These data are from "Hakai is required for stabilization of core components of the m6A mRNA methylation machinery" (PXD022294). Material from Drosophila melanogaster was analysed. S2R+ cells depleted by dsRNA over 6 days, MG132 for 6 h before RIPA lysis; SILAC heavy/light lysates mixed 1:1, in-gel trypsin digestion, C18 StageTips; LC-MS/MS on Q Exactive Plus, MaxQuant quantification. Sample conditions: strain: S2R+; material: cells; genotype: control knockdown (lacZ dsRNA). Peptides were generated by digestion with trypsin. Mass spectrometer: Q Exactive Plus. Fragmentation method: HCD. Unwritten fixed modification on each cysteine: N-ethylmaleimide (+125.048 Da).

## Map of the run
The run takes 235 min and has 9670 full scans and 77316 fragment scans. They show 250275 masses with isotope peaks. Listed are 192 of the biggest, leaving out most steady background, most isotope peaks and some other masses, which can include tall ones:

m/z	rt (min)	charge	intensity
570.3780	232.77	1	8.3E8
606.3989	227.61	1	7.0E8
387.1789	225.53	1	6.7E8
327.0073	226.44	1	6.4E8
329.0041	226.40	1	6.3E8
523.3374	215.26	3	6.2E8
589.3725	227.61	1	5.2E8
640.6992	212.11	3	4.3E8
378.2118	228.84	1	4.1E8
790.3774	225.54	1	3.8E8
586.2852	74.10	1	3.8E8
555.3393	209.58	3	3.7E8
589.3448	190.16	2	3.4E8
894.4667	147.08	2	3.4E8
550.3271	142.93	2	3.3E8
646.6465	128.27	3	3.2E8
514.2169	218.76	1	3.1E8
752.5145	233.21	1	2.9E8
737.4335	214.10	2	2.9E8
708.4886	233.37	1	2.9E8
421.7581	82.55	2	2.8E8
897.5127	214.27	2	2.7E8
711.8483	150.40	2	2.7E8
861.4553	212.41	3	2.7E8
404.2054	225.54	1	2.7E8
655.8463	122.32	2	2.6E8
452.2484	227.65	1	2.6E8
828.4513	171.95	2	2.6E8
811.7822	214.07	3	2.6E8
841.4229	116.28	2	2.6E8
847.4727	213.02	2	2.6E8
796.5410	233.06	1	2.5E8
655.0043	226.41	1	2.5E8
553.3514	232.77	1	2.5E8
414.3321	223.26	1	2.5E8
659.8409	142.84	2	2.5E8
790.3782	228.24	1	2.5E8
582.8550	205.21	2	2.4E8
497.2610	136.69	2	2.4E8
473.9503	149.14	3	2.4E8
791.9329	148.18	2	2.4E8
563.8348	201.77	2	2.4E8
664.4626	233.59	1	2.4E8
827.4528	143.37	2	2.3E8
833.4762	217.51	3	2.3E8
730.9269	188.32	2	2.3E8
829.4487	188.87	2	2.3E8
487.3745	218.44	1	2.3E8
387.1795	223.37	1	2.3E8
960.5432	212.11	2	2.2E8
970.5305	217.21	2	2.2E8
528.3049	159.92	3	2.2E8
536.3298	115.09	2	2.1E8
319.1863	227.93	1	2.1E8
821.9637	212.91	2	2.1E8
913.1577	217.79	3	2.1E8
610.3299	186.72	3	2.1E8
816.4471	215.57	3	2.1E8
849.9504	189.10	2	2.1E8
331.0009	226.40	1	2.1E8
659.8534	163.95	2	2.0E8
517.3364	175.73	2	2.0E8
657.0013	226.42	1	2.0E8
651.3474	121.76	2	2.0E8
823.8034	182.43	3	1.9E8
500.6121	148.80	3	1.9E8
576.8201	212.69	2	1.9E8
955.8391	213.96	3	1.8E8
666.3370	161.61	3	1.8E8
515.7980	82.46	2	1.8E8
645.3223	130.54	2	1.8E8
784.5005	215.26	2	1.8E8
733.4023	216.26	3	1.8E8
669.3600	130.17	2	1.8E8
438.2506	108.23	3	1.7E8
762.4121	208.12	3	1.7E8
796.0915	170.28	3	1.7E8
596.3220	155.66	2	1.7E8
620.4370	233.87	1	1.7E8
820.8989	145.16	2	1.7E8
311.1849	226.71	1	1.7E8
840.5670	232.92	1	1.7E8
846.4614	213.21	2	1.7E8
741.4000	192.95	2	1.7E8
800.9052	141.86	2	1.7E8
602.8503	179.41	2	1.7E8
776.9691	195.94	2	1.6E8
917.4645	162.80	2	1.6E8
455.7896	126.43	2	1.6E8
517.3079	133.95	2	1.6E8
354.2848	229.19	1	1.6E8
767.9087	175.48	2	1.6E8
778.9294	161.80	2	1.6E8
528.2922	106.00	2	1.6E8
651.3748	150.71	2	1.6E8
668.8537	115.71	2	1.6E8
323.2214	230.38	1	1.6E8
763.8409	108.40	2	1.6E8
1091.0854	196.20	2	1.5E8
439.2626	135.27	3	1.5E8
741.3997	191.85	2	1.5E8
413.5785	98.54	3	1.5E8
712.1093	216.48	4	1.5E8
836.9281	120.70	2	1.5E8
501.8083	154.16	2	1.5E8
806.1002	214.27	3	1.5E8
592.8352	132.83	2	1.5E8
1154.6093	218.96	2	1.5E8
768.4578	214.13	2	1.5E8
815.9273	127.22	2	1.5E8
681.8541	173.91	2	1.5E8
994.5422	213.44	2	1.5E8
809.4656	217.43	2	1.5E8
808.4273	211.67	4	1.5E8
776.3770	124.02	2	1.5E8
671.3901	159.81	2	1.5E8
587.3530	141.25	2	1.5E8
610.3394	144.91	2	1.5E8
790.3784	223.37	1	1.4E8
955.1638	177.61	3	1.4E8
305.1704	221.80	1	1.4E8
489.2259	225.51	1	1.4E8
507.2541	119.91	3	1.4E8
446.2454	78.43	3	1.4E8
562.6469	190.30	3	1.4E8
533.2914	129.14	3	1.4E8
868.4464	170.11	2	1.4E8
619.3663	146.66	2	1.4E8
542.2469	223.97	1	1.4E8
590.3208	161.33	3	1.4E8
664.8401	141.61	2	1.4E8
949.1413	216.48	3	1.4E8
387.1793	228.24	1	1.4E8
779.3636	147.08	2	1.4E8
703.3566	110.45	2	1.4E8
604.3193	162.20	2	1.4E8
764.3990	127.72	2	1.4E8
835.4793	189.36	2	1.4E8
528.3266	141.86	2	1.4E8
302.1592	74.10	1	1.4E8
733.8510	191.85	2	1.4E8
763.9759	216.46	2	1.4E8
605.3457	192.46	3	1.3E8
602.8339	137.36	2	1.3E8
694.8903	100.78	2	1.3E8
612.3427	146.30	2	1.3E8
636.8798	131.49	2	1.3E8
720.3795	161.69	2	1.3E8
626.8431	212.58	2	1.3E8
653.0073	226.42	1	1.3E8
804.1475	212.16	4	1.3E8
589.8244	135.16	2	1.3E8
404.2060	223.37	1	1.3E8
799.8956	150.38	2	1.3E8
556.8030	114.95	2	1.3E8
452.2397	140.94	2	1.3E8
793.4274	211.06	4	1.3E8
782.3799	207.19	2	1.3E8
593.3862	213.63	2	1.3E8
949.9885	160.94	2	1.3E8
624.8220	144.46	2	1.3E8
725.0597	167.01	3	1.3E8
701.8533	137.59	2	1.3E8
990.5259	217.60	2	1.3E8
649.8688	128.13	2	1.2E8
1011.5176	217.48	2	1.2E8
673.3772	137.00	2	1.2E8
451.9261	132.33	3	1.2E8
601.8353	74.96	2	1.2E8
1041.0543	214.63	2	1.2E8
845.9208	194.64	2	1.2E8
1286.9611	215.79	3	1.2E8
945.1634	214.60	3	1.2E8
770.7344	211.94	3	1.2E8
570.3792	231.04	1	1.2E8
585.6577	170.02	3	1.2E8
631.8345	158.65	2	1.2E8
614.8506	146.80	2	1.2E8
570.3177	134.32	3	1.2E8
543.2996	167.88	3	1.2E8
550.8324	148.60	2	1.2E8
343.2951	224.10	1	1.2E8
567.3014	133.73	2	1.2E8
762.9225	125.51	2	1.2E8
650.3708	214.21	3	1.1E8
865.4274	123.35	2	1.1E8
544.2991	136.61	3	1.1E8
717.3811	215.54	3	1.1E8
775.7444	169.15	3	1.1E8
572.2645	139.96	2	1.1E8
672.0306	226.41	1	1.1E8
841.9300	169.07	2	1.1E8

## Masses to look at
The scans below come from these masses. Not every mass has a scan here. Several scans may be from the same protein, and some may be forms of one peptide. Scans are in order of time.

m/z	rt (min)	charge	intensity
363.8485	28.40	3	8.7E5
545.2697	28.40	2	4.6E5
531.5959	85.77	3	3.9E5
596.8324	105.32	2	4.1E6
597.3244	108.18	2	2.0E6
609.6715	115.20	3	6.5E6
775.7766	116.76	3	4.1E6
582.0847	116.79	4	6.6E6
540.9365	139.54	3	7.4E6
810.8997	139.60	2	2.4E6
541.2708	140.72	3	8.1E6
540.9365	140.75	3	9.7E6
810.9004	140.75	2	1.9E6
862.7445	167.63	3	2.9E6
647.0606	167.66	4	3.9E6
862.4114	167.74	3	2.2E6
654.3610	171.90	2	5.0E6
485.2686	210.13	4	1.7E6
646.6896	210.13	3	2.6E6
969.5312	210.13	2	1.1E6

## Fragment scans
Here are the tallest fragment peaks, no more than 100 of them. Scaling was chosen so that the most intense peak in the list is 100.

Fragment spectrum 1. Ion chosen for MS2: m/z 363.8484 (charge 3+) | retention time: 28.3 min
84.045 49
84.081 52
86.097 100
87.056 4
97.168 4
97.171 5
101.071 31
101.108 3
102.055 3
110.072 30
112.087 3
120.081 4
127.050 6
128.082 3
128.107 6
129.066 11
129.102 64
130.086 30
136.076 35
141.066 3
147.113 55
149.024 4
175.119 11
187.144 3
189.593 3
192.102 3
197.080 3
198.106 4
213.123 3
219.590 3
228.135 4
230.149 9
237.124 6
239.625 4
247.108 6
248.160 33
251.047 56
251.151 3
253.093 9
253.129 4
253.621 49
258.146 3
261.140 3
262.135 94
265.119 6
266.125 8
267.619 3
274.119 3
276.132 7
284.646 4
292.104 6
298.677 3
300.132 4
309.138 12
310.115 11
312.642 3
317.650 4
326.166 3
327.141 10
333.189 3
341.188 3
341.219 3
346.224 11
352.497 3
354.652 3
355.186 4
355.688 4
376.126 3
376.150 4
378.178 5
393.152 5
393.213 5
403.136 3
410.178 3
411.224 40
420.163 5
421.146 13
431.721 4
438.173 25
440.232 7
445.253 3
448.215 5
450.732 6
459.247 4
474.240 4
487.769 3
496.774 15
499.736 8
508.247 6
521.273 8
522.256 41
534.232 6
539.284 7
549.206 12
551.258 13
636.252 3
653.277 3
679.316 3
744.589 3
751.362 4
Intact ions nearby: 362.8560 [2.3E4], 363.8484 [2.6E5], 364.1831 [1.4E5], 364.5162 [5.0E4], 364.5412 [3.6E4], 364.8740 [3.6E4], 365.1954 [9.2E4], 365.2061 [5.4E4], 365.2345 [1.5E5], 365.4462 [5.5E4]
Proposed sequence: GDHQLQYTK (very high)
From: thioredoxin-dependent peroxiredoxin (Prx4, Q9V3Q4)
Identified fragments: 84.05 -> Q-NH3 immonium; 84.08 -> K-NH3 immonium; 86.10 -> L/I immonium; 101.07 -> Q immonium; 101.11 -> K immonium; 110.07 -> H immonium; 129.10 -> y(1)-H2O; 130.09 -> y(1)-NH3; 136.08 -> Y immonium; 147.11 -> y(1); 219.59 -> b(4)(2+); 230.15 -> y(2)-H2O; 237.12 -> int YT-CO; 247.11 -> int YT-H2O; 248.16 -> y(2); 253.09 -> int DH; 261.14 -> y(4)-H2O(2+); 265.12 -> int YT; 266.13 -> int HQ; 267.62 -> b(5)-NH3(2+); 276.13 -> b(5)(2+); 292.10 -> b(3)-H2O; 310.12 -> b(3); 393.21 -> y(3)-H2O; 410.18 -> a(4); 411.22 -> y(3); 420.16 -> b(4)-H2O; 421.15 -> b(4)-NH3; 438.17 -> b(4); 450.73 -> y(7)-NH3(2+); 459.25 -> y(7)(2+); 508.25 -> y(8)-NH3(2+); 521.27 -> y(4)-H2O; 522.26 -> y(4)-NH3; 534.23 -> b(5)-NH3; 539.28 -> y(4); 551.26 -> b(5); 679.32 -> b(6)

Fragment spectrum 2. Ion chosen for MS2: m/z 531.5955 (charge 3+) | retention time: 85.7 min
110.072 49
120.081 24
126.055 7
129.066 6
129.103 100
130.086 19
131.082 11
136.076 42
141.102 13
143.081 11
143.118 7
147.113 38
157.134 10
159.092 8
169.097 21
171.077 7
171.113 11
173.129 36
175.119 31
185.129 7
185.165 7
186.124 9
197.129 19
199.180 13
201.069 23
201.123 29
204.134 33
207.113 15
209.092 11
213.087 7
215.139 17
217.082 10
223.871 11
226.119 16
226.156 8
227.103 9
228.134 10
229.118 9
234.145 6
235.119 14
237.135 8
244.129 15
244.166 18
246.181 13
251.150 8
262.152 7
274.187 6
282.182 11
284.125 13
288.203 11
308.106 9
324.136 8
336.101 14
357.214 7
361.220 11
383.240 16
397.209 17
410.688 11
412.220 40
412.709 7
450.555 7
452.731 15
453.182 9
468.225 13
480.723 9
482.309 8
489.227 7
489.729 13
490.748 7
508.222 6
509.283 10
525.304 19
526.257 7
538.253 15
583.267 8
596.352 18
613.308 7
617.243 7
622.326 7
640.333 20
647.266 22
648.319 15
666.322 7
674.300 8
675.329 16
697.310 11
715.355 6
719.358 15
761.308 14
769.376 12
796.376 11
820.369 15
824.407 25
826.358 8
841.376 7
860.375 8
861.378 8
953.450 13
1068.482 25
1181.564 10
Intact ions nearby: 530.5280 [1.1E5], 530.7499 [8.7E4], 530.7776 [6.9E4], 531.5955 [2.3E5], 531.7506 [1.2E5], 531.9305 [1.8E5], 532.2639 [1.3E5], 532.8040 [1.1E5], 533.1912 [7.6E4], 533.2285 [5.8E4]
Proposed sequence: KDPALDECNVHVK (very high)
From: non-specific serine/threonine protein kinase (SRPK, A0A6M3Q7C8)
Identified fragments: 110.07 -> H immonium; 129.10 -> y(1)-H2O; 130.09 -> y(1)-NH3; 147.11 -> y(1); 226.12 -> b(2)-H2O; 227.10 -> b(2)-NH3; 244.13 -> b(2); 246.18 -> y(2); 282.18 -> int PAL; 284.13 -> int DPA; 383.24 -> y(3); 397.21 -> int DPAL; 412.22 -> b(4); 412.71 -> y(6)(2+); 450.56 -> y(11)(3+); 468.23 -> y(7)-H2O(2+); 482.31 -> y(4); 525.30 -> b(5); 596.35 -> y(5); 622.33 -> b(6)-H2O; 640.33 -> b(6); 666.32 -> y(11)-H2O(2+); 674.30 -> b(11)(2+); 675.33 -> y(11)(2+); 769.38 -> b(7); 824.41 -> y(6); 953.45 -> y(7); 1068.48 -> y(8); 1181.56 -> y(9)

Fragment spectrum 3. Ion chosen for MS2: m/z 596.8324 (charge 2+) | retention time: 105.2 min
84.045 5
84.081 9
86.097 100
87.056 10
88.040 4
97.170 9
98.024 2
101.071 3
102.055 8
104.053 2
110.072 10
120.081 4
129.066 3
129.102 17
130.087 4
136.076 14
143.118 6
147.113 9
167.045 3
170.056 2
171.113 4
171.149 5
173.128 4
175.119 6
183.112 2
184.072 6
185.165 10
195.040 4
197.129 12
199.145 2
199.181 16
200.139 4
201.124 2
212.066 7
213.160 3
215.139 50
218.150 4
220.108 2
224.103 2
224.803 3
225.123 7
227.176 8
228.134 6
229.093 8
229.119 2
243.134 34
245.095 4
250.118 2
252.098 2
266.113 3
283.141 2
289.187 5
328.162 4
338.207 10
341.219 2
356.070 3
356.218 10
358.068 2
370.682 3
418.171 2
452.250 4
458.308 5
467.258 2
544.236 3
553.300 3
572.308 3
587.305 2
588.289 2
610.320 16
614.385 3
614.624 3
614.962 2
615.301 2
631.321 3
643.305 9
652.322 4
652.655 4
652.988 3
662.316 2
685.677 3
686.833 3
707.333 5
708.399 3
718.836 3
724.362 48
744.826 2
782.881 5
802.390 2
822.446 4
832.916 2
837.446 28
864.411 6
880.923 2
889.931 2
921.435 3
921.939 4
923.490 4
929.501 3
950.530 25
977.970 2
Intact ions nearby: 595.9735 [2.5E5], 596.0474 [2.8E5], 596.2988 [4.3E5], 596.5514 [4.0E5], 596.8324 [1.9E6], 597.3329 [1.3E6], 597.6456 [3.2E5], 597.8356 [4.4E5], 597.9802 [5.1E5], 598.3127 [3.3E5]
Proposed sequence: EILLNGTYAAK (very high)
From: non-specific serine/threonine protein kinase (SRPK, A0A6M3Q7C8)
Identified fragments: 84.05 -> E-H2O immonium; 84.08 -> K-NH3 immonium; 86.10 -> L/I immonium; 87.06 -> N immonium; 102.06 -> a(1); 129.10 -> y(1)-H2O; 130.09 -> y(1)-NH3; 136.08 -> Y immonium; 147.11 -> y(1); 199.18 -> int IL-CO; 200.14 -> y(2)-H2O; 201.12 -> y(2)-NH3; 215.14 -> a(2); 218.15 -> y(2); 225.12 -> b(2)-H2O; 227.18 -> int IL; 228.13 -> int LN; 243.13 -> b(2); 289.19 -> y(3); 338.21 -> b(3)-H2O; 341.22 -> int LLN; 356.22 -> b(3); 452.25 -> y(4); 467.26 -> y(9)-NH3(2+); 553.30 -> y(5); 610.32 -> y(6); 707.33 -> y(7)-NH3; 724.36 -> y(7); 837.45 -> y(8); 950.53 -> y(9)
Probably mixed in: NNVVINYKDM[+15.9949]NHTNSYGIIR, 4+, precursor 596.05. Ions: 175.12 -> y(1); 229.09 -> b(2); 328.16 -> b(3); 458.31 -> y(4); 708.40 -> y(6); 822.45 -> y(7); 923.49 -> y(8)

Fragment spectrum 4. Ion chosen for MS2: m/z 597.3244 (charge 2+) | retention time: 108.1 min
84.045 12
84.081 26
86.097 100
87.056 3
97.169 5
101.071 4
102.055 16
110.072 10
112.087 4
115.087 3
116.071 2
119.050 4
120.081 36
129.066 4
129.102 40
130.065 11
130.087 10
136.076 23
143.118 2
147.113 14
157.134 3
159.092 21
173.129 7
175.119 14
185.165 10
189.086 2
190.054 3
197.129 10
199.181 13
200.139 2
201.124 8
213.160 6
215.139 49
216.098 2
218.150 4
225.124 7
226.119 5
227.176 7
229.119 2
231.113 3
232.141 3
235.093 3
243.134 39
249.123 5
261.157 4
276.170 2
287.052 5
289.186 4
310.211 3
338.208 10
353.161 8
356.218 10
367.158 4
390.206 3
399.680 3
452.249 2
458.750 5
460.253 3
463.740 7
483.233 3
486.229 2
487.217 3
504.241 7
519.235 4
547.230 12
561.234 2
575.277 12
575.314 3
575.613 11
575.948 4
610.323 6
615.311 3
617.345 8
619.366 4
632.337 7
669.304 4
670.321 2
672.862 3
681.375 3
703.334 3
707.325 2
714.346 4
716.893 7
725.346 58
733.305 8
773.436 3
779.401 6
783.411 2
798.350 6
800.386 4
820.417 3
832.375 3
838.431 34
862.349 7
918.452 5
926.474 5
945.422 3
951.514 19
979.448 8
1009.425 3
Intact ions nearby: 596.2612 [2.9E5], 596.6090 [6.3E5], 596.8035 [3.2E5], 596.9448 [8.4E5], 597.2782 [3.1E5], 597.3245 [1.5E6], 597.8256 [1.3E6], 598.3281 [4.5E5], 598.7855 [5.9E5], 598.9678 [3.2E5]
Relative to scan 3, this peptide measures about 0.98 Da heavier. Shared peaks include that scan's b(2), b(3), y(1), y(2), y(3), y(4) and y(6). Shifted by that mass: that scan's y(7) to 725.35, y(8) to 838.43, y(9) to 951.51.
Proposed sequence: EILLN[+0.9840]GTYAAK (very high)
From: non-specific serine/threonine protein kinase (SRPK, A0A6M3Q7C8)
Identified fragments: 84.05 -> E-H2O immonium; 84.08 -> K-NH3 immonium; 86.10 -> L/I immonium; 102.06 -> a(1); 129.10 -> y(1)-H2O; 130.09 -> y(1)-NH3; 136.08 -> Y immonium; 147.11 -> y(1); 199.18 -> int IL-CO; 200.14 -> y(2)-H2O; 201.12 -> y(2)-NH3; 215.14 -> a(2); 218.15 -> y(2); 225.12 -> b(2)-H2O; 227.18 -> int IL; 229.12 -> int LN[+0.9840]; 243.13 -> b(2); 289.19 -> y(3); 338.21 -> b(3)-H2O; 356.22 -> b(3); 452.25 -> y(4); 610.32 -> y(6); 725.35 -> y(7); 820.42 -> y(8)-H2O; 838.43 -> y(8); 951.51 -> y(9)

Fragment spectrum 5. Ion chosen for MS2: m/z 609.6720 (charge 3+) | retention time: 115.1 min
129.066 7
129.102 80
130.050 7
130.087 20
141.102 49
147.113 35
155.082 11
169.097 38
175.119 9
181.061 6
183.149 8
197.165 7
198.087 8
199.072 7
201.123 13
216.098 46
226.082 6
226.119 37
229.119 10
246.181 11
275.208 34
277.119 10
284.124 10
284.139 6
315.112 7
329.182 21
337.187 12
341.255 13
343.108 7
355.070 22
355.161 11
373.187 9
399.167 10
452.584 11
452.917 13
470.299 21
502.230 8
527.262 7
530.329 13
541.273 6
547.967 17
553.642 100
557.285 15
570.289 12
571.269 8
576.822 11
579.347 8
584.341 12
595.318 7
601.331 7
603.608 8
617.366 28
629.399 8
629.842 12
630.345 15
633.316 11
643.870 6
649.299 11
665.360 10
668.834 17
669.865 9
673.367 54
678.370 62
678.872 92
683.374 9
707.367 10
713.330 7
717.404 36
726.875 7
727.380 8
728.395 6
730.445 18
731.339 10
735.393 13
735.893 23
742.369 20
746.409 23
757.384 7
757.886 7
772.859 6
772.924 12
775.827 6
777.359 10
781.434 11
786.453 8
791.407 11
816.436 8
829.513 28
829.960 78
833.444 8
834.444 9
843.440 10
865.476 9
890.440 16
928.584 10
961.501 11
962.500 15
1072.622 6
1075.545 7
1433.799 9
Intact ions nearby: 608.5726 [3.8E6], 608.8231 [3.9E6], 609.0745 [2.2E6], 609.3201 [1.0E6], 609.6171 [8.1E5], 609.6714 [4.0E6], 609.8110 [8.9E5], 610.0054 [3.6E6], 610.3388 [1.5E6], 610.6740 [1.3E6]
Proposed sequence: PAPQFEGTAVVNKEIVK (very high)
From: thioredoxin-dependent peroxiredoxin (Prx4, Q9V3Q4)
Identified fragments: 129.10 -> y(1)-H2O; 130.09 -> y(1)-NH3; 141.10 -> a(2); 147.11 -> y(1); 169.10 -> b(2); 246.18 -> y(2); 329.18 -> int GTAV; 341.26 -> y(3)-H2O; 373.19 -> int PQF; 470.30 -> y(4)-H2O; 502.23 -> int PQFE; 541.27 -> b(5); 553.64 -> y(15)(3+); 579.35 -> y(11)(2+); 643.87 -> y(12)(2+); 717.40 -> y(13)(2+); 730.45 -> y(6); 772.92 -> y(14)-NH3(2+); 781.43 -> y(14)(2+); 829.51 -> y(7); 829.96 -> y(15)(2+); 865.48 -> y(16)(2+); 928.58 -> y(8); 1433.80 -> y(13)

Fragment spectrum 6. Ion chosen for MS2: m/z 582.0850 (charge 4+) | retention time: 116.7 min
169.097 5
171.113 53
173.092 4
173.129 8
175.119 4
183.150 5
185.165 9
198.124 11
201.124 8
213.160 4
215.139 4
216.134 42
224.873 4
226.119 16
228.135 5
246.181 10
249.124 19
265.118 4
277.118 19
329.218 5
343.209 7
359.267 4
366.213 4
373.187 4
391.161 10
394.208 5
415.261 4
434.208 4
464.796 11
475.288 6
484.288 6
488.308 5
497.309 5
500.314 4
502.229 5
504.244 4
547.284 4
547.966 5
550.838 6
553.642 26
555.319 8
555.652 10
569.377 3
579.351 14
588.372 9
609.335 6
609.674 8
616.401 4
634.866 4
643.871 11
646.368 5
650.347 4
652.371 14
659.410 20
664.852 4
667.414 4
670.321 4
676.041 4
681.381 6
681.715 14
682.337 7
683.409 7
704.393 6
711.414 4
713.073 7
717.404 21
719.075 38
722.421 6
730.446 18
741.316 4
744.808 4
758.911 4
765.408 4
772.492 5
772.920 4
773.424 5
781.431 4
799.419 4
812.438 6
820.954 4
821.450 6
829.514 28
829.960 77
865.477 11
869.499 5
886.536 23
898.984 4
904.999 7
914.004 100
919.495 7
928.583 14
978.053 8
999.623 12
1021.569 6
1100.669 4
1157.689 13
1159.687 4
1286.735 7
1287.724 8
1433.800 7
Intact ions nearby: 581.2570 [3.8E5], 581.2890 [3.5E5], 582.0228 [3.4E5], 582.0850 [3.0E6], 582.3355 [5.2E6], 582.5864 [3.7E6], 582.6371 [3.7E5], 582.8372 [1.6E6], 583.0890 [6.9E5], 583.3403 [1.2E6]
Against scan 5, this peptide measures about 498.32 Da heavier. Recurring here: scan 5's y(11)(2+), y(12)(2+), y(13), y(13)(2+), y(14)(2+), y(15)(2+), y(15)(3+) and y(16)(2+). Moved by the same mass: scan 5's b(2) to 667.41 (b(7) here).
Proposed sequence: AVISKPAPQFEGTAVVNKEIVK (very high)
From: thioredoxin-dependent peroxiredoxin (Prx4, Q9V3Q4)
Identified fragments: 169.10 -> int PA; 171.11 -> b(2); 173.09 -> int TA; 173.13 -> int IS-CO; 185.17 -> int VI-CO; 198.12 -> int PQ-CO; 201.12 -> int IS; 213.16 -> int VI; 216.13 -> int SK; 226.12 -> int PQ; 246.18 -> y(2); 249.12 -> int FE-CO; 277.12 -> int FE; 329.22 -> int ISK; 359.27 -> y(3); 373.19 -> int PQF; 394.21 -> int PAPQ; 415.26 -> y(7)(2+); 464.80 -> y(8)(2+); 488.31 -> y(4); 500.31 -> y(9)(2+); 502.23 -> int PQFE; 550.84 -> y(10)(2+); 553.64 -> y(15)(3+); 579.35 -> y(11)(2+); 609.67 -> y(17)(3+); 616.40 -> y(5); 634.87 -> y(12)-H2O(2+); 643.87 -> y(12)(2+); 652.37 -> y(18)(3+); 667.41 -> b(7); 670.32 -> int PAPQFE; 681.38 -> y(19)(3+); 681.72 -> y(19)(3+) isotope; 717.40 -> y(13)(2+); 719.08 -> y(20)(3+); 730.45 -> y(6); 772.92 -> y(14)-NH3(2+); 773.42 -> y(14)-NH3(2+) isotope; 781.43 -> y(14)(2+); 820.95 -> y(15)-H2O(2+); 821.45 -> y(15)-NH3(2+); 829.51 -> y(7); 829.96 -> y(15)(2+); 865.48 -> y(16)(2+); 905.00 -> y(17)-H2O(2+); 914.00 -> y(17)(2+); 928.58 -> y(8); 978.05 -> y(18)(2+); 999.62 -> y(9); 1021.57 -> y(19)(2+); 1100.67 -> y(10); 1157.69 -> y(11); 1286.74 -> y(12); 1433.80 -> y(13)

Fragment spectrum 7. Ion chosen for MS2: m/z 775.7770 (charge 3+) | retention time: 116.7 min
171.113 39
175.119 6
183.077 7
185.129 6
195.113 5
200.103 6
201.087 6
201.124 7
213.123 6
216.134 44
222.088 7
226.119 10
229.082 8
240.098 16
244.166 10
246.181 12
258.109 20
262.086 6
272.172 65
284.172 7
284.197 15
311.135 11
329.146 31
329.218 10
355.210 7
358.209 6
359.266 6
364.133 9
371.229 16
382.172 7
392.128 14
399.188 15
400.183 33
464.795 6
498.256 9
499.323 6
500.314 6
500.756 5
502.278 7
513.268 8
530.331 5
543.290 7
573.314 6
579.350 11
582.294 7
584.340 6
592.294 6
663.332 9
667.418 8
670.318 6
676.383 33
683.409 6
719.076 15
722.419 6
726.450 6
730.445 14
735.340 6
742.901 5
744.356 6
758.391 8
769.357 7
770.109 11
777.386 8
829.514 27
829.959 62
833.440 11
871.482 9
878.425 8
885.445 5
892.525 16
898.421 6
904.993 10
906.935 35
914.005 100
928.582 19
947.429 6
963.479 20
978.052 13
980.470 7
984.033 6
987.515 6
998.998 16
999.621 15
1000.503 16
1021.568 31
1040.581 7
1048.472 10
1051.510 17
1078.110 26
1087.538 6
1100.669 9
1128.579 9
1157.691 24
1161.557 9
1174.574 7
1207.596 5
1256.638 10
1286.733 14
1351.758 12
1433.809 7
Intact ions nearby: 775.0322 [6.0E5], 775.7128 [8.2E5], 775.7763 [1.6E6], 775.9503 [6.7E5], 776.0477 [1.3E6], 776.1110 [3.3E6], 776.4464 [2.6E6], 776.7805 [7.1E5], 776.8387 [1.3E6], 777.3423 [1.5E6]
Same neutral mass as scan 6, in a different charge state and at about the same time. Recurring here: scan 6's y(11)(2+), y(12), y(13), y(15)(2+), y(17)(2+), y(18)(2+), y(19)(2+) and y(20)(3+).
Proposed sequence: AVISKPAPQFEGTAVVNKEIVK (very high)
From: thioredoxin-dependent peroxiredoxin (Prx4, Q9V3Q4)
Identified fragments: 171.11 -> b(2); 246.18 -> y(2); 284.20 -> b(3); 329.22 -> int ISK; 359.27 -> y(3); 371.23 -> b(4); 464.80 -> y(8)(2+); 499.32 -> b(5); 500.31 -> y(9)(2+); 579.35 -> y(11)(2+); 667.42 -> b(7); 670.32 -> int PAPQFE; 719.08 -> y(20)(3+); 730.45 -> y(6); 770.11 -> prec-NH3(3+); 829.51 -> y(7); 829.96 -> y(15)(2+); 892.53 -> b(9); 904.99 -> y(17)-H2O(2+); 914.01 -> y(17)(2+); 928.58 -> y(8); 978.05 -> y(18)(2+); 984.03 -> b(19)(2+); 999.62 -> y(9); 1021.57 -> y(19)(2+); 1040.58 -> b(20)(2+); 1078.11 -> y(20)(2+); 1100.67 -> y(10); 1157.69 -> y(11); 1286.73 -> y(12); 1433.81 -> y(13)

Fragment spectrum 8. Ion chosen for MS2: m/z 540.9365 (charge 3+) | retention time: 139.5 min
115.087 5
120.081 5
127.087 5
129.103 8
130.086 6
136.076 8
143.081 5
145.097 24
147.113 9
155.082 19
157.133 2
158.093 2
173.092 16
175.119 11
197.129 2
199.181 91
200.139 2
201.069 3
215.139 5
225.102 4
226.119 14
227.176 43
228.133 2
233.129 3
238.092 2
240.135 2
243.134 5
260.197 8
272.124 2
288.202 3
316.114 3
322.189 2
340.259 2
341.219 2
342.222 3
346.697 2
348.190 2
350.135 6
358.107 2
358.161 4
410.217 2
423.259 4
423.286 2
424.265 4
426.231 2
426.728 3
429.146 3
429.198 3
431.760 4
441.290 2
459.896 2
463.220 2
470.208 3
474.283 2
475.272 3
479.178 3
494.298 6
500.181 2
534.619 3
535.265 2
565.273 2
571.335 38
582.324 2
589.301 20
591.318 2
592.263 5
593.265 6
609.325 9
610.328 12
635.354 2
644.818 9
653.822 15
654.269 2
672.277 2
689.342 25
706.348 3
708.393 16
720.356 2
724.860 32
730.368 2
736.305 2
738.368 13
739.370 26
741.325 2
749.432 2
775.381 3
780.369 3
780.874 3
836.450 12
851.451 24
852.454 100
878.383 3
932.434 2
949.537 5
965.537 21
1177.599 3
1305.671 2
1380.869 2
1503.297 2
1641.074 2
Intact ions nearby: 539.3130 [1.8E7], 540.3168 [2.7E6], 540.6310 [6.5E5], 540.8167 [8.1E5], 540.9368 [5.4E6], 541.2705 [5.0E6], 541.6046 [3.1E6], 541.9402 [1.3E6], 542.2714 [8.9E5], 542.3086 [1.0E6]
Proposed sequence: ATAAECLQHPWLR (very high)
From: non-specific serine/threonine protein kinase (SRPK, A0A6M3Q7C8)
Identified fragments: 145.10 -> a(2); 155.08 -> b(2)-H2O; 158.09 -> y(1)-NH3; 173.09 -> b(2); 175.12 -> y(1); 226.12 -> b(3)-H2O; 272.12 -> int AAE; 288.20 -> y(2); 410.22 -> y(6)-NH3(2+); 429.15 -> int AEC; 459.90 -> y(10)(3+); 470.21 -> int CLQ; 474.28 -> y(3); 475.27 -> y(7)(2+); 500.18 -> int AAEC; 535.27 -> prec-NH3(3+); 571.34 -> y(4); 589.30 -> y(8)(2+); 644.82 -> y(9)-H2O(2+); 653.82 -> y(9)(2+); 689.34 -> y(10)(2+); 708.39 -> y(5); 724.86 -> y(11)(2+); 775.38 -> y(12)(2+); 836.45 -> y(6); 949.54 -> y(7); 1177.60 -> y(8)

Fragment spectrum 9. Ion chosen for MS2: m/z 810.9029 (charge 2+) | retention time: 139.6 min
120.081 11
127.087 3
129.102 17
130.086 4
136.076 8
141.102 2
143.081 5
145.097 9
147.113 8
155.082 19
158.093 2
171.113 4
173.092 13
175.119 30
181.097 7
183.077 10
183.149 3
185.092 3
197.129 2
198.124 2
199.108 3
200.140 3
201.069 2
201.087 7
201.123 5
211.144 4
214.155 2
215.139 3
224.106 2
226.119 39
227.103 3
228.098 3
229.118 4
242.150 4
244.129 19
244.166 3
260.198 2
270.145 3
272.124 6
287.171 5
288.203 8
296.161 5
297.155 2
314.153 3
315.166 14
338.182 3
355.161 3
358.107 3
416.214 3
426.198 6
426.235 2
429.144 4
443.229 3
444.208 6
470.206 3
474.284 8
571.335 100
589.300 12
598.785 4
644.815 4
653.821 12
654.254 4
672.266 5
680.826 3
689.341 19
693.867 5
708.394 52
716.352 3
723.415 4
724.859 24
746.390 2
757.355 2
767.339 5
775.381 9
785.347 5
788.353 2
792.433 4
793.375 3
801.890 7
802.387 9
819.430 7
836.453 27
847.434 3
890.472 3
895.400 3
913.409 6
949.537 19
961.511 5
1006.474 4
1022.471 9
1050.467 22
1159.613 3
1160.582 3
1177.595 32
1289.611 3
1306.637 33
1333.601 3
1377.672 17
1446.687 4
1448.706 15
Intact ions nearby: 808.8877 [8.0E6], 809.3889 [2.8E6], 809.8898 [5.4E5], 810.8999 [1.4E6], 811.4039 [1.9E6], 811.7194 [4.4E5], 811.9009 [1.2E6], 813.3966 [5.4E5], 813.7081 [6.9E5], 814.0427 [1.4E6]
Same neutral mass as scan 8, in a different charge state and at about the same time. Recurring here: that scan's y(6), y(7), y(8), y(8)(2+), y(9)(2+), y(10)(2+), y(11)(2+) and y(12)(2+).
Proposed sequence: ATAAECLQHPWLR (very high)
From: non-specific serine/threonine protein kinase (SRPK, A0A6M3Q7C8)
Identified fragments: 143.08 -> int AA; 145.10 -> a(2); 155.08 -> b(2)-H2O; 158.09 -> y(1)-NH3; 173.09 -> b(2); 175.12 -> y(1); 183.08 -> int AE-H2O; 201.09 -> int AE; 214.16 -> int LQ-CO; 226.12 -> b(3)-H2O; 242.15 -> int LQ; 244.13 -> b(3); 272.12 -> int AAE; 287.17 -> a(4); 288.20 -> y(2); 297.16 -> b(4)-H2O; 315.17 -> b(4); 358.11 -> int EC; 416.21 -> a(5); 426.20 -> b(5)-H2O; 429.14 -> int AEC; 444.21 -> b(5); 470.21 -> int CLQ; 474.28 -> y(3); 571.34 -> y(4); 589.30 -> y(8)(2+); 644.82 -> y(9)-H2O(2+); 653.82 -> y(9)(2+); 654.25 -> b(6)-H2O; 672.27 -> b(6); 680.83 -> y(10)-NH3(2+); 689.34 -> y(10)(2+); 708.39 -> y(5); 716.35 -> y(11)-NH3(2+); 724.86 -> y(11)(2+); 757.36 -> a(7); 767.34 -> b(7)-H2O; 775.38 -> y(12)(2+); 785.35 -> b(7); 801.89 -> prec-H2O(2+); 802.39 -> prec-NH3(2+); 819.43 -> y(6)-NH3; 836.45 -> y(6); 895.40 -> b(8)-H2O; 913.41 -> b(8); 949.54 -> y(7); 1022.47 -> a(9); 1050.47 -> b(9); 1177.60 -> y(8); 1289.61 -> y(9)-NH3; 1306.64 -> y(9); 1333.60 -> b(11); 1377.67 -> y(10); 1446.69 -> b(12); 1448.71 -> y(11)

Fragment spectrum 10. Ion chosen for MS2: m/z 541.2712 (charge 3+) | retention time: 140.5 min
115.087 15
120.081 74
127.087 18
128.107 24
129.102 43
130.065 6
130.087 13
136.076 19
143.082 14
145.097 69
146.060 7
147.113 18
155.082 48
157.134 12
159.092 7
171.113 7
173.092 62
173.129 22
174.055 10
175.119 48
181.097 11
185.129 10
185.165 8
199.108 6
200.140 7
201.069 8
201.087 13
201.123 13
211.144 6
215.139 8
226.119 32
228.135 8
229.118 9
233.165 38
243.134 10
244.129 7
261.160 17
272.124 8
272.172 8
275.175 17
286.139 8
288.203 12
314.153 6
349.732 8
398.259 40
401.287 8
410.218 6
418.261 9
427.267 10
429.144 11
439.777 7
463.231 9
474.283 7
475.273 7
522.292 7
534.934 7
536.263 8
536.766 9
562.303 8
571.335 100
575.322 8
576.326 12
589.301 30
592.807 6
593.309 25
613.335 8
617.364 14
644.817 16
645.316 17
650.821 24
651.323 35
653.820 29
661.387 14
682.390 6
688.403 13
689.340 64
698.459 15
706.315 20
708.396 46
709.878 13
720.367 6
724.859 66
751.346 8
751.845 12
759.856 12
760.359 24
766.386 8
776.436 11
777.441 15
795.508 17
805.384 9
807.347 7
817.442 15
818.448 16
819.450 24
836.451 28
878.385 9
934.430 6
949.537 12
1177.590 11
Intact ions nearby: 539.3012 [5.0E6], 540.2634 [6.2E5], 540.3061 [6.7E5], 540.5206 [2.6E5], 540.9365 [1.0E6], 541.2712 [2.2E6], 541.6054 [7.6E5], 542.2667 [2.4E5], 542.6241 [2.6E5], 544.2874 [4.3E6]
Proposed sequence: ATAAECLQHPWLR isolated at M+1 (very high)
From: non-specific serine/threonine protein kinase (SRPK, A0A6M3Q7C8)
Identified fragments: 115.09 -> int AA-CO; 143.08 -> int AA; 145.10 -> a(2); 155.08 -> b(2)-H2O; 159.09 -> W immonium; 173.09 -> b(2); 175.12 -> y(1); 201.09 -> int AE; 226.12 -> b(3)-H2O; 244.13 -> b(3); 272.12 -> int AAE; 288.20 -> y(2); 410.22 -> y(6)-NH3(2+); 429.14 -> int AEC; 474.28 -> y(3); 475.27 -> y(7)(2+); 534.93 -> prec-H2O(3+); 571.34 -> y(4); 589.30 -> y(8)(2+); 644.82 -> y(9)-H2O(2+); 645.32 -> y(9)-H2O(2+) isotope; 653.82 -> y(9)(2+); 689.34 -> y(10)(2+); 708.40 -> y(5); 724.86 -> y(11)(2+); 836.45 -> y(6); 949.54 -> y(7); 1177.59 -> y(8)

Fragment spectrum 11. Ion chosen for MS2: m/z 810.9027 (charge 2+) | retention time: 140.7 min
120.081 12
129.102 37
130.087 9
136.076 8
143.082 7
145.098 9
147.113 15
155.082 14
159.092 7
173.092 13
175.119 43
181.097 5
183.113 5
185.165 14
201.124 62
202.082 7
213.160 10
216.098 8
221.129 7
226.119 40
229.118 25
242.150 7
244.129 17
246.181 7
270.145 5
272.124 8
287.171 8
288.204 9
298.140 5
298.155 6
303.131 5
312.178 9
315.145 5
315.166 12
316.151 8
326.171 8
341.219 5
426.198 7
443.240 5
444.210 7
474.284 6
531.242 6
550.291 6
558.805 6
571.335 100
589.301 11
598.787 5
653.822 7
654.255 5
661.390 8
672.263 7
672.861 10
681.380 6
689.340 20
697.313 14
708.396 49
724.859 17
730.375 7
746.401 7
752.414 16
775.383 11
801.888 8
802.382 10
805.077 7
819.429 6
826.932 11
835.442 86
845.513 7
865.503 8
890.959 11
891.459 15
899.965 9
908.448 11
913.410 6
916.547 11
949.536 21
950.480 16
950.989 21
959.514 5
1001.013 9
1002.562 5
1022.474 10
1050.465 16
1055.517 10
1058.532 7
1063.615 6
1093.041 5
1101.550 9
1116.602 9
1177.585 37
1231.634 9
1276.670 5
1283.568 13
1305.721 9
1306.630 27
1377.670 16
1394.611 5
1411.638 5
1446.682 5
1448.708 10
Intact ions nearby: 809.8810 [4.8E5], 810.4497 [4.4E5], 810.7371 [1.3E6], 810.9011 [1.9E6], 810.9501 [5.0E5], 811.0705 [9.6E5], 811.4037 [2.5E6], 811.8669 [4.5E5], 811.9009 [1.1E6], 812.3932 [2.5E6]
The same precursor as scan 9. Shared peaks include that scan's y(8)(2+), y(9), y(9)(2+), y(10), y(10)(2+), y(11), y(11)(2+) and y(12)(2+).
Proposed sequence: ATAAECLQHPWLR (very high)
From: non-specific serine/threonine protein kinase (SRPK, A0A6M3Q7C8)
Identified fragments: 143.08 -> int AA; 145.10 -> a(2); 155.08 -> b(2)-H2O; 159.09 -> W immonium; 173.09 -> b(2); 175.12 -> y(1); 226.12 -> b(3)-H2O; 242.15 -> int LQ; 244.13 -> b(3); 272.12 -> int AAE; 287.17 -> a(4); 288.20 -> y(2); 315.17 -> b(4); 426.20 -> b(5)-H2O; 444.21 -> b(5); 474.28 -> y(3); 571.34 -> y(4); 589.30 -> y(8)(2+); 653.82 -> y(9)(2+); 654.26 -> b(6)-H2O; 672.26 -> b(6); 689.34 -> y(10)(2+); 708.40 -> y(5); 724.86 -> y(11)(2+); 775.38 -> y(12)(2+); 801.89 -> prec-H2O(2+); 802.38 -> prec-NH3(2+); 819.43 -> y(6)-NH3; 913.41 -> b(8); 949.54 -> y(7); 1022.47 -> a(9); 1050.47 -> b(9); 1177.59 -> y(8); 1306.63 -> y(9); 1377.67 -> y(10); 1446.68 -> b(12); 1448.71 -> y(11)

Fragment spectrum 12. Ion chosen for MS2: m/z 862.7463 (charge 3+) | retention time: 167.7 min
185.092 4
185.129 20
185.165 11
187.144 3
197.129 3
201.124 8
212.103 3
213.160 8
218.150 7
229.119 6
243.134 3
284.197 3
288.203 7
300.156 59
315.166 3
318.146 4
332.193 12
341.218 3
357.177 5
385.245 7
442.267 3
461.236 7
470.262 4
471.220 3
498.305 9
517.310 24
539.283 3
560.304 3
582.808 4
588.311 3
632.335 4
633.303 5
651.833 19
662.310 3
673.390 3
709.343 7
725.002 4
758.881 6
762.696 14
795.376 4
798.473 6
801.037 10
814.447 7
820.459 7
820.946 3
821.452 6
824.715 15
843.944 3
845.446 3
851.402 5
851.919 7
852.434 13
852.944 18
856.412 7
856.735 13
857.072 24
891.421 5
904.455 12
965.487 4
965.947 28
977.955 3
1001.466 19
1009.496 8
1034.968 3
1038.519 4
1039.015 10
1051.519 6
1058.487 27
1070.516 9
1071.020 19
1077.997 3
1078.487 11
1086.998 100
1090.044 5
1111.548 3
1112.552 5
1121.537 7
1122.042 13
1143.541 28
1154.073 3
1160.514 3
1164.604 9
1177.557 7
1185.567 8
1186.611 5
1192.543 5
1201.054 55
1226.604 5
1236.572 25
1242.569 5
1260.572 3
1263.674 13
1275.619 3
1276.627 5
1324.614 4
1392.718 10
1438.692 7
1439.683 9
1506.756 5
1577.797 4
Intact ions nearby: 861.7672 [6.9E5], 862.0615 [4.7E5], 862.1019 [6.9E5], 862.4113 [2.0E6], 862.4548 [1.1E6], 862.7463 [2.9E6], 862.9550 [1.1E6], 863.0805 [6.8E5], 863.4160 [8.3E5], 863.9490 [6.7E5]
Proposed sequence: IADLGNACWVDRHFTEDIQTR isolated at M+1 (very high)
From: non-specific serine/threonine protein kinase (SRPK, A0A6M3Q7C8)
Identified fragments: 185.13 -> b(2); 201.12 -> int DL-CO; 229.12 -> int DL; 300.16 -> b(3); 357.18 -> int DIQ; 442.27 -> a(5); 470.26 -> b(5); 517.31 -> y(4); 632.34 -> y(5); 651.83 -> y(10)(2+); 709.34 -> y(11)(2+); 758.88 -> y(12)(2+); 762.70 -> y(18)(3+); 801.04 -> y(19)(3+); 824.72 -> y(20)(3+); 851.92 -> y(13)(2+); 856.41 -> prec-H2O(3+); 856.74 -> prec-NH3(3+); 857.07 -> prec-NH3(3+) isotope; 965.95 -> y(14)(2+); 1001.47 -> y(15)(2+); 1009.50 -> y(8); 1034.97 -> b(17)(2+); 1058.49 -> y(16)(2+); 1078.00 -> y(17)-H2O(2+); 1078.49 -> y(17)-NH3(2+); 1087.00 -> y(17)(2+); 1143.54 -> y(18)(2+); 1192.54 -> y(19)-NH3(2+); 1201.05 -> y(19)(2+); 1236.57 -> y(20)(2+); 1439.68 -> b(12)

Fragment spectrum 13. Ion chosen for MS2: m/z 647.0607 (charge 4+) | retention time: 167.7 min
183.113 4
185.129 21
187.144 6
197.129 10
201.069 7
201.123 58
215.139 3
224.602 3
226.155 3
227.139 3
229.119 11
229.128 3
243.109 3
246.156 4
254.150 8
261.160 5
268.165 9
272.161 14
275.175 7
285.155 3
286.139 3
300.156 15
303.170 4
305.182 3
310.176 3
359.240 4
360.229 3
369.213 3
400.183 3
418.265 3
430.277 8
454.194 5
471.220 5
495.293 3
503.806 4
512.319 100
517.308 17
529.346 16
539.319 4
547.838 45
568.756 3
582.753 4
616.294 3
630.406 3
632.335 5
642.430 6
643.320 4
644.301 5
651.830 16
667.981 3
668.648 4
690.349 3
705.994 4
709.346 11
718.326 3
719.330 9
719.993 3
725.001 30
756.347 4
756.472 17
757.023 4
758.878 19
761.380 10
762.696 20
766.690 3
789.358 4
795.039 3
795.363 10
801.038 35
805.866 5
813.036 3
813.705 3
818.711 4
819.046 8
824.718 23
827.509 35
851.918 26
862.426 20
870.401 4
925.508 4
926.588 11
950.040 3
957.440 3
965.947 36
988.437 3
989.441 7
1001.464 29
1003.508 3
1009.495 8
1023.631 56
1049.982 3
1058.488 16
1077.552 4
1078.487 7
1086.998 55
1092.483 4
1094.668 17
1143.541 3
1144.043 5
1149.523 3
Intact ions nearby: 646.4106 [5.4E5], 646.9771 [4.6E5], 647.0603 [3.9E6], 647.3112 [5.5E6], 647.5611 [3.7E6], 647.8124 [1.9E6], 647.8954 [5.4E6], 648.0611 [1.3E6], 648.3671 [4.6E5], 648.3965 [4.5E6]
Proposed sequence: IADLGNACWVDRHFTEDIQTR (very high)
From: non-specific serine/threonine protein kinase (SRPK, A0A6M3Q7C8)
Identified fragments: 185.13 -> b(2); 229.12 -> int DL; 243.11 -> int GNA; 272.16 -> a(3); 285.16 -> int LGN; 286.14 -> int DLG; 300.16 -> b(3); 400.18 -> int DLGN; 517.31 -> y(4); 632.34 -> y(5); 643.32 -> y(10)-NH3(2+); 644.30 -> y(14)(3+); 651.83 -> y(10)(2+); 667.98 -> y(15)(3+); 705.99 -> y(16)(3+); 709.35 -> y(11)(2+); 725.00 -> y(17)(3+); 758.88 -> y(12)(2+); 761.38 -> y(6); 762.70 -> y(18)(3+); 801.04 -> y(19)(3+); 824.72 -> y(20)(3+); 851.92 -> y(13)(2+); 862.43 -> y(7); 957.44 -> y(14)-NH3(2+); 965.95 -> y(14)(2+); 1001.46 -> y(15)(2+); 1009.50 -> y(8); 1049.98 -> y(16)-NH3(2+); 1058.49 -> y(16)(2+); 1078.49 -> y(17)-NH3(2+); 1087.00 -> y(17)(2+); 1143.54 -> y(18)(2+); 1144.04 -> y(18)(2+) isotope
Probably mixed in: SIAPVANIVAIAR, 2+, precursor 647.90. Ions: 201.12 -> b(2); 246.16 -> y(2); 359.24 -> y(3); 369.21 -> b(4); 430.28 -> y(4); 529.35 -> y(5); 539.32 -> b(6); 642.43 -> y(6); 756.47 -> y(7); 827.51 -> y(8); 1023.63 -> y(10); 1094.67 -> y(11)

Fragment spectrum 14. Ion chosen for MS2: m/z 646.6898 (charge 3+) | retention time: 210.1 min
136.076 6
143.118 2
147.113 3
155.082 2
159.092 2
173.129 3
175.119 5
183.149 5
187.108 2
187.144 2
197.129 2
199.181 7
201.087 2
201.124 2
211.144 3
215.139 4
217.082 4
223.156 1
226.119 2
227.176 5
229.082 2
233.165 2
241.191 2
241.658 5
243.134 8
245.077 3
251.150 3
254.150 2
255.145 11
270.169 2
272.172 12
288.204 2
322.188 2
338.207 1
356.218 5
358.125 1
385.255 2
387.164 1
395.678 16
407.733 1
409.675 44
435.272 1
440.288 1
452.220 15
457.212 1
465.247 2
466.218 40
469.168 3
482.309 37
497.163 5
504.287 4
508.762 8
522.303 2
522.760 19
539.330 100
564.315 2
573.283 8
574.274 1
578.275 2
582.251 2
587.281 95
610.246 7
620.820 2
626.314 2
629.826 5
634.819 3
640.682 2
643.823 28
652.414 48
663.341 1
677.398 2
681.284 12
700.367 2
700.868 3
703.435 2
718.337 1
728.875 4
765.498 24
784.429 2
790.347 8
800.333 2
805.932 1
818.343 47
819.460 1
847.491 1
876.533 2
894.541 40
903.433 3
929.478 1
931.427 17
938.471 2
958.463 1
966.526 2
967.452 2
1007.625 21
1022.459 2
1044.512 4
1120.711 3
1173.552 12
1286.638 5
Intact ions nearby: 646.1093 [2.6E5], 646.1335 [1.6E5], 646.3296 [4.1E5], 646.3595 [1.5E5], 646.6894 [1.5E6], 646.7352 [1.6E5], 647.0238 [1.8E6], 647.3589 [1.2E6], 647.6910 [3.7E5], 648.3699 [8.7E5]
Proposed sequence: DEDHLAHIIELLGPIPR (high)
From: non-specific serine/threonine protein kinase (SRPK, A0A6M3Q7C8)
Identified fragments: 155.08 -> int GP; 175.12 -> y(1); 183.15 -> int PI-CO; 199.18 -> int II-CO; 211.14 -> int PI; 215.14 -> int IE-CO; 217.08 -> a(2); 223.16 -> int HL-CO; 227.18 -> int II; 241.66 -> y(4)(2+); 243.13 -> int IE; 245.08 -> b(2); 251.15 -> int HL; 255.15 -> y(2)-NH3; 270.17 -> y(5)(2+); 272.17 -> y(2); 322.19 -> int HLA; 338.21 -> int IIE-H2O; 356.22 -> int IIE; 385.26 -> y(3); 409.68 -> b(7)(2+); 435.27 -> int LAHI; 457.21 -> b(8)-H2O(2+); 466.22 -> b(8)(2+); 469.17 -> a(4); 482.31 -> y(4); 497.16 -> b(4); 522.30 -> y(5)-NH3; 522.76 -> b(9)(2+); 539.33 -> y(5); 578.28 -> b(10)-H2O(2+); 582.25 -> a(5); 587.28 -> b(10)(2+); 610.25 -> b(5); 634.82 -> b(11)-H2O(2+); 640.68 -> prec-H2O(3+); 643.82 -> b(11)(2+); 652.41 -> y(6); 681.28 -> b(6); 700.37 -> b(12)(2+); 700.87 -> b(12)(2+) isotope; 728.88 -> b(13)(2+); 765.50 -> y(7); 790.35 -> a(7); 800.33 -> b(7)-H2O; 818.34 -> b(7); 847.49 -> y(15)(2+); 876.53 -> y(8)-H2O; 894.54 -> y(8); 903.43 -> a(8); 931.43 -> b(8); 1007.63 -> y(9); 1044.51 -> b(9); 1120.71 -> y(10); 1173.55 -> b(10); 1286.64 -> b(11)

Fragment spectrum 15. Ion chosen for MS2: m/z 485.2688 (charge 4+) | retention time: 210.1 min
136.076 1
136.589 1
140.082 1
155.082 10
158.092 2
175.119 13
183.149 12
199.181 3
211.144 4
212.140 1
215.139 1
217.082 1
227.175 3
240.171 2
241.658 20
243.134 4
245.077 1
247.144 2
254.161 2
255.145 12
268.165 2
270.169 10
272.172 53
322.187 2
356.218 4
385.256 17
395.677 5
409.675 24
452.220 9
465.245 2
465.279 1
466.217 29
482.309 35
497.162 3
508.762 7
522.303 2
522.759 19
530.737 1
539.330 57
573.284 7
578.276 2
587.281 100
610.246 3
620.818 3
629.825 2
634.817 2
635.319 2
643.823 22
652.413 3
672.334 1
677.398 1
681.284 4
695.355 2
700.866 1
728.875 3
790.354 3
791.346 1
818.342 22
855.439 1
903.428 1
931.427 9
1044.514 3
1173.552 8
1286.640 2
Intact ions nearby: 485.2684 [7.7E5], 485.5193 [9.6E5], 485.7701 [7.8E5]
Same neutral mass as scan 14, at another charge and at about the same time. Recurring here: scan 14's y(1), y(2), y(3), y(4), y(4)(2+), y(5), y(5)(2+) and y(6).
Proposed sequence: DEDHLAHIIELLGPIPR (very high)
From: non-specific serine/threonine protein kinase (SRPK, A0A6M3Q7C8)
Identified fragments: 136.59 -> y(2)(2+); 155.08 -> int GP; 158.09 -> y(1)-NH3; 175.12 -> y(1); 183.15 -> int PI-CO; 199.18 -> int II-CO; 211.14 -> int PI; 215.14 -> int IE-CO; 217.08 -> a(2); 227.18 -> int II; 241.66 -> y(4)(2+); 243.13 -> int IE; 245.08 -> b(2); 254.16 -> y(2)-H2O; 255.15 -> y(2)-NH3; 268.17 -> int LGP; 270.17 -> y(5)(2+); 272.17 -> y(2); 322.19 -> int HLA; 356.22 -> int IIE; 385.26 -> y(3); 409.68 -> b(7)(2+); 465.28 -> y(4)-NH3; 466.22 -> b(8)(2+); 482.31 -> y(4); 497.16 -> b(4); 522.30 -> y(5)-NH3; 522.76 -> b(9)(2+); 539.33 -> y(5); 578.28 -> b(10)-H2O(2+); 587.28 -> b(10)(2+); 610.25 -> b(5); 634.82 -> b(11)-H2O(2+); 635.32 -> b(11)-H2O(2+) isotope; 643.82 -> b(11)(2+); 652.41 -> y(6); 681.28 -> b(6); 728.88 -> b(13)(2+); 818.34 -> b(7); 903.43 -> a(8); 931.43 -> b(8); 1044.51 -> b(9); 1173.55 -> b(10); 1286.64 -> b(11)

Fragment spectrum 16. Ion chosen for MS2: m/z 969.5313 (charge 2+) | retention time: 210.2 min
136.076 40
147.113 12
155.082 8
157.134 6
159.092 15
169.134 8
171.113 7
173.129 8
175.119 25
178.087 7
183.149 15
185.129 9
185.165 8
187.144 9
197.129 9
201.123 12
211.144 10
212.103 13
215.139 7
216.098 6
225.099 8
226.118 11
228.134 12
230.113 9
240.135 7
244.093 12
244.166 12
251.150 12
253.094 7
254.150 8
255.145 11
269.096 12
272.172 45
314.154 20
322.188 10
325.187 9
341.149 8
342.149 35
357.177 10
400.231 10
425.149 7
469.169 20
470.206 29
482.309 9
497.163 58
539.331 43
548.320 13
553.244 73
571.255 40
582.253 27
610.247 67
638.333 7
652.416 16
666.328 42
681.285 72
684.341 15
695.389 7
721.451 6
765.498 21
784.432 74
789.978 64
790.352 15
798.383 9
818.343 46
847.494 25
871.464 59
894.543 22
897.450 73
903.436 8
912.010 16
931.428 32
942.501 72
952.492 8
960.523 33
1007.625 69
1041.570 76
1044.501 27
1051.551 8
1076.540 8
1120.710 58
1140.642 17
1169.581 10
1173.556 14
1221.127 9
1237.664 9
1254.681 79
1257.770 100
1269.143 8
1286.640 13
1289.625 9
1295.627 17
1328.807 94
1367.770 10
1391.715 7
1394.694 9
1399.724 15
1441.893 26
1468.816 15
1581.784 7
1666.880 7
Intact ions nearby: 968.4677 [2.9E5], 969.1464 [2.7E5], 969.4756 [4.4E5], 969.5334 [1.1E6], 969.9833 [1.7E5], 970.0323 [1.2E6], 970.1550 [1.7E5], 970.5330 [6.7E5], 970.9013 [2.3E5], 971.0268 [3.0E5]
Same neutral mass as scan 14, in a different charge state and at about the same time. The peaks in common include scan 14's y(4), y(5), y(6), y(7), y(8), y(9), y(10) and y(15)(2+).
Proposed sequence: DEDHLAHIIELLGPIPR (high)
From: non-specific serine/threonine protein kinase (SRPK, A0A6M3Q7C8)
Identified fragments: 155.08 -> int GP; 157.13 -> int LA-CO; 171.11 -> int LG; 175.12 -> y(1); 183.15 -> int PI-CO; 185.13 -> int LA; 211.14 -> int PI; 225.10 -> int DH-CO; 251.15 -> int HL; 253.09 -> int DH; 255.15 -> y(2)-NH3; 272.17 -> y(2); 322.19 -> int HLA; 469.17 -> a(4); 482.31 -> y(4); 497.16 -> b(4); 539.33 -> y(5); 582.25 -> a(5); 610.25 -> b(5); 652.42 -> y(6); 681.29 -> b(6); 721.45 -> y(13)(2+); 765.50 -> y(7); 789.98 -> y(14)(2+); 790.35 -> a(7); 818.34 -> b(7); 847.49 -> y(15)(2+); 894.54 -> y(8); 903.44 -> a(8); 912.01 -> y(16)(2+); 931.43 -> b(8); 960.52 -> prec-H2O(2+); 1007.63 -> y(9); 1120.71 -> y(10); 1173.56 -> b(10); 1257.77 -> y(11); 1286.64 -> b(11); 1328.81 -> y(12); 1399.72 -> b(12); 1441.89 -> y(13); 1666.88 -> b(15)

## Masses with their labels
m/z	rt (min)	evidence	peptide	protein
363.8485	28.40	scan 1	GDHQLQYTK	Prx4
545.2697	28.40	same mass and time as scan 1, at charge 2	GDHQLQYTK	Prx4
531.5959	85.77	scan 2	KDPALDECNVHVK	SRPK
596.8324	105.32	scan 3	EILLNGTYAAK	SRPK
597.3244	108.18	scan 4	EILLN[+0.9840]GTYAAK	SRPK
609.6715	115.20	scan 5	PAPQFEGTAVVNKEIVK	Prx4
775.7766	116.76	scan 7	AVISKPAPQFEGTAVVNKEIVK	Prx4
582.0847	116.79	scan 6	AVISKPAPQFEGTAVVNKEIVK	Prx4
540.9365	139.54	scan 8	ATAAECLQHPWLR	SRPK
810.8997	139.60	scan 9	ATAAECLQHPWLR	SRPK
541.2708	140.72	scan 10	ATAAECLQHPWLR isolated at M+1	SRPK
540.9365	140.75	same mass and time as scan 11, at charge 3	ATAAECLQHPWLR	SRPK
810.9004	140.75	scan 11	ATAAECLQHPWLR	SRPK
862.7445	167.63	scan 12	IADLGNACWVDRHFTEDIQTR isolated at M+1	SRPK
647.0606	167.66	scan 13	IADLGNACWVDRHFTEDIQTR	SRPK
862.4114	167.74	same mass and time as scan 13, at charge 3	IADLGNACWVDRHFTEDIQTR	SRPK
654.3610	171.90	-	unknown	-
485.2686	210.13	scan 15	DEDHLAHIIELLGPIPR	SRPK
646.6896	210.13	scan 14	DEDHLAHIIELLGPIPR	SRPK
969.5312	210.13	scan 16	DEDHLAHIIELLGPIPR	SRPK

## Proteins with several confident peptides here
- Scans 1, 5, 6 and 7: 3 peptides of thioredoxin-dependent peroxiredoxin (Prx4, Q9V3Q4). These scans cover residues 41-71 of its 242 residues.
- Scans 2, 3, 4, 8, 9, 10, 11, 12, 13, 14, 15 and 16: 5 peptides of non-specific serine/threonine protein kinase (SRPK, A0A6M3Q7C8). These scans cover residues 592-625, 672-699 and 752-764 of its 1009 residues.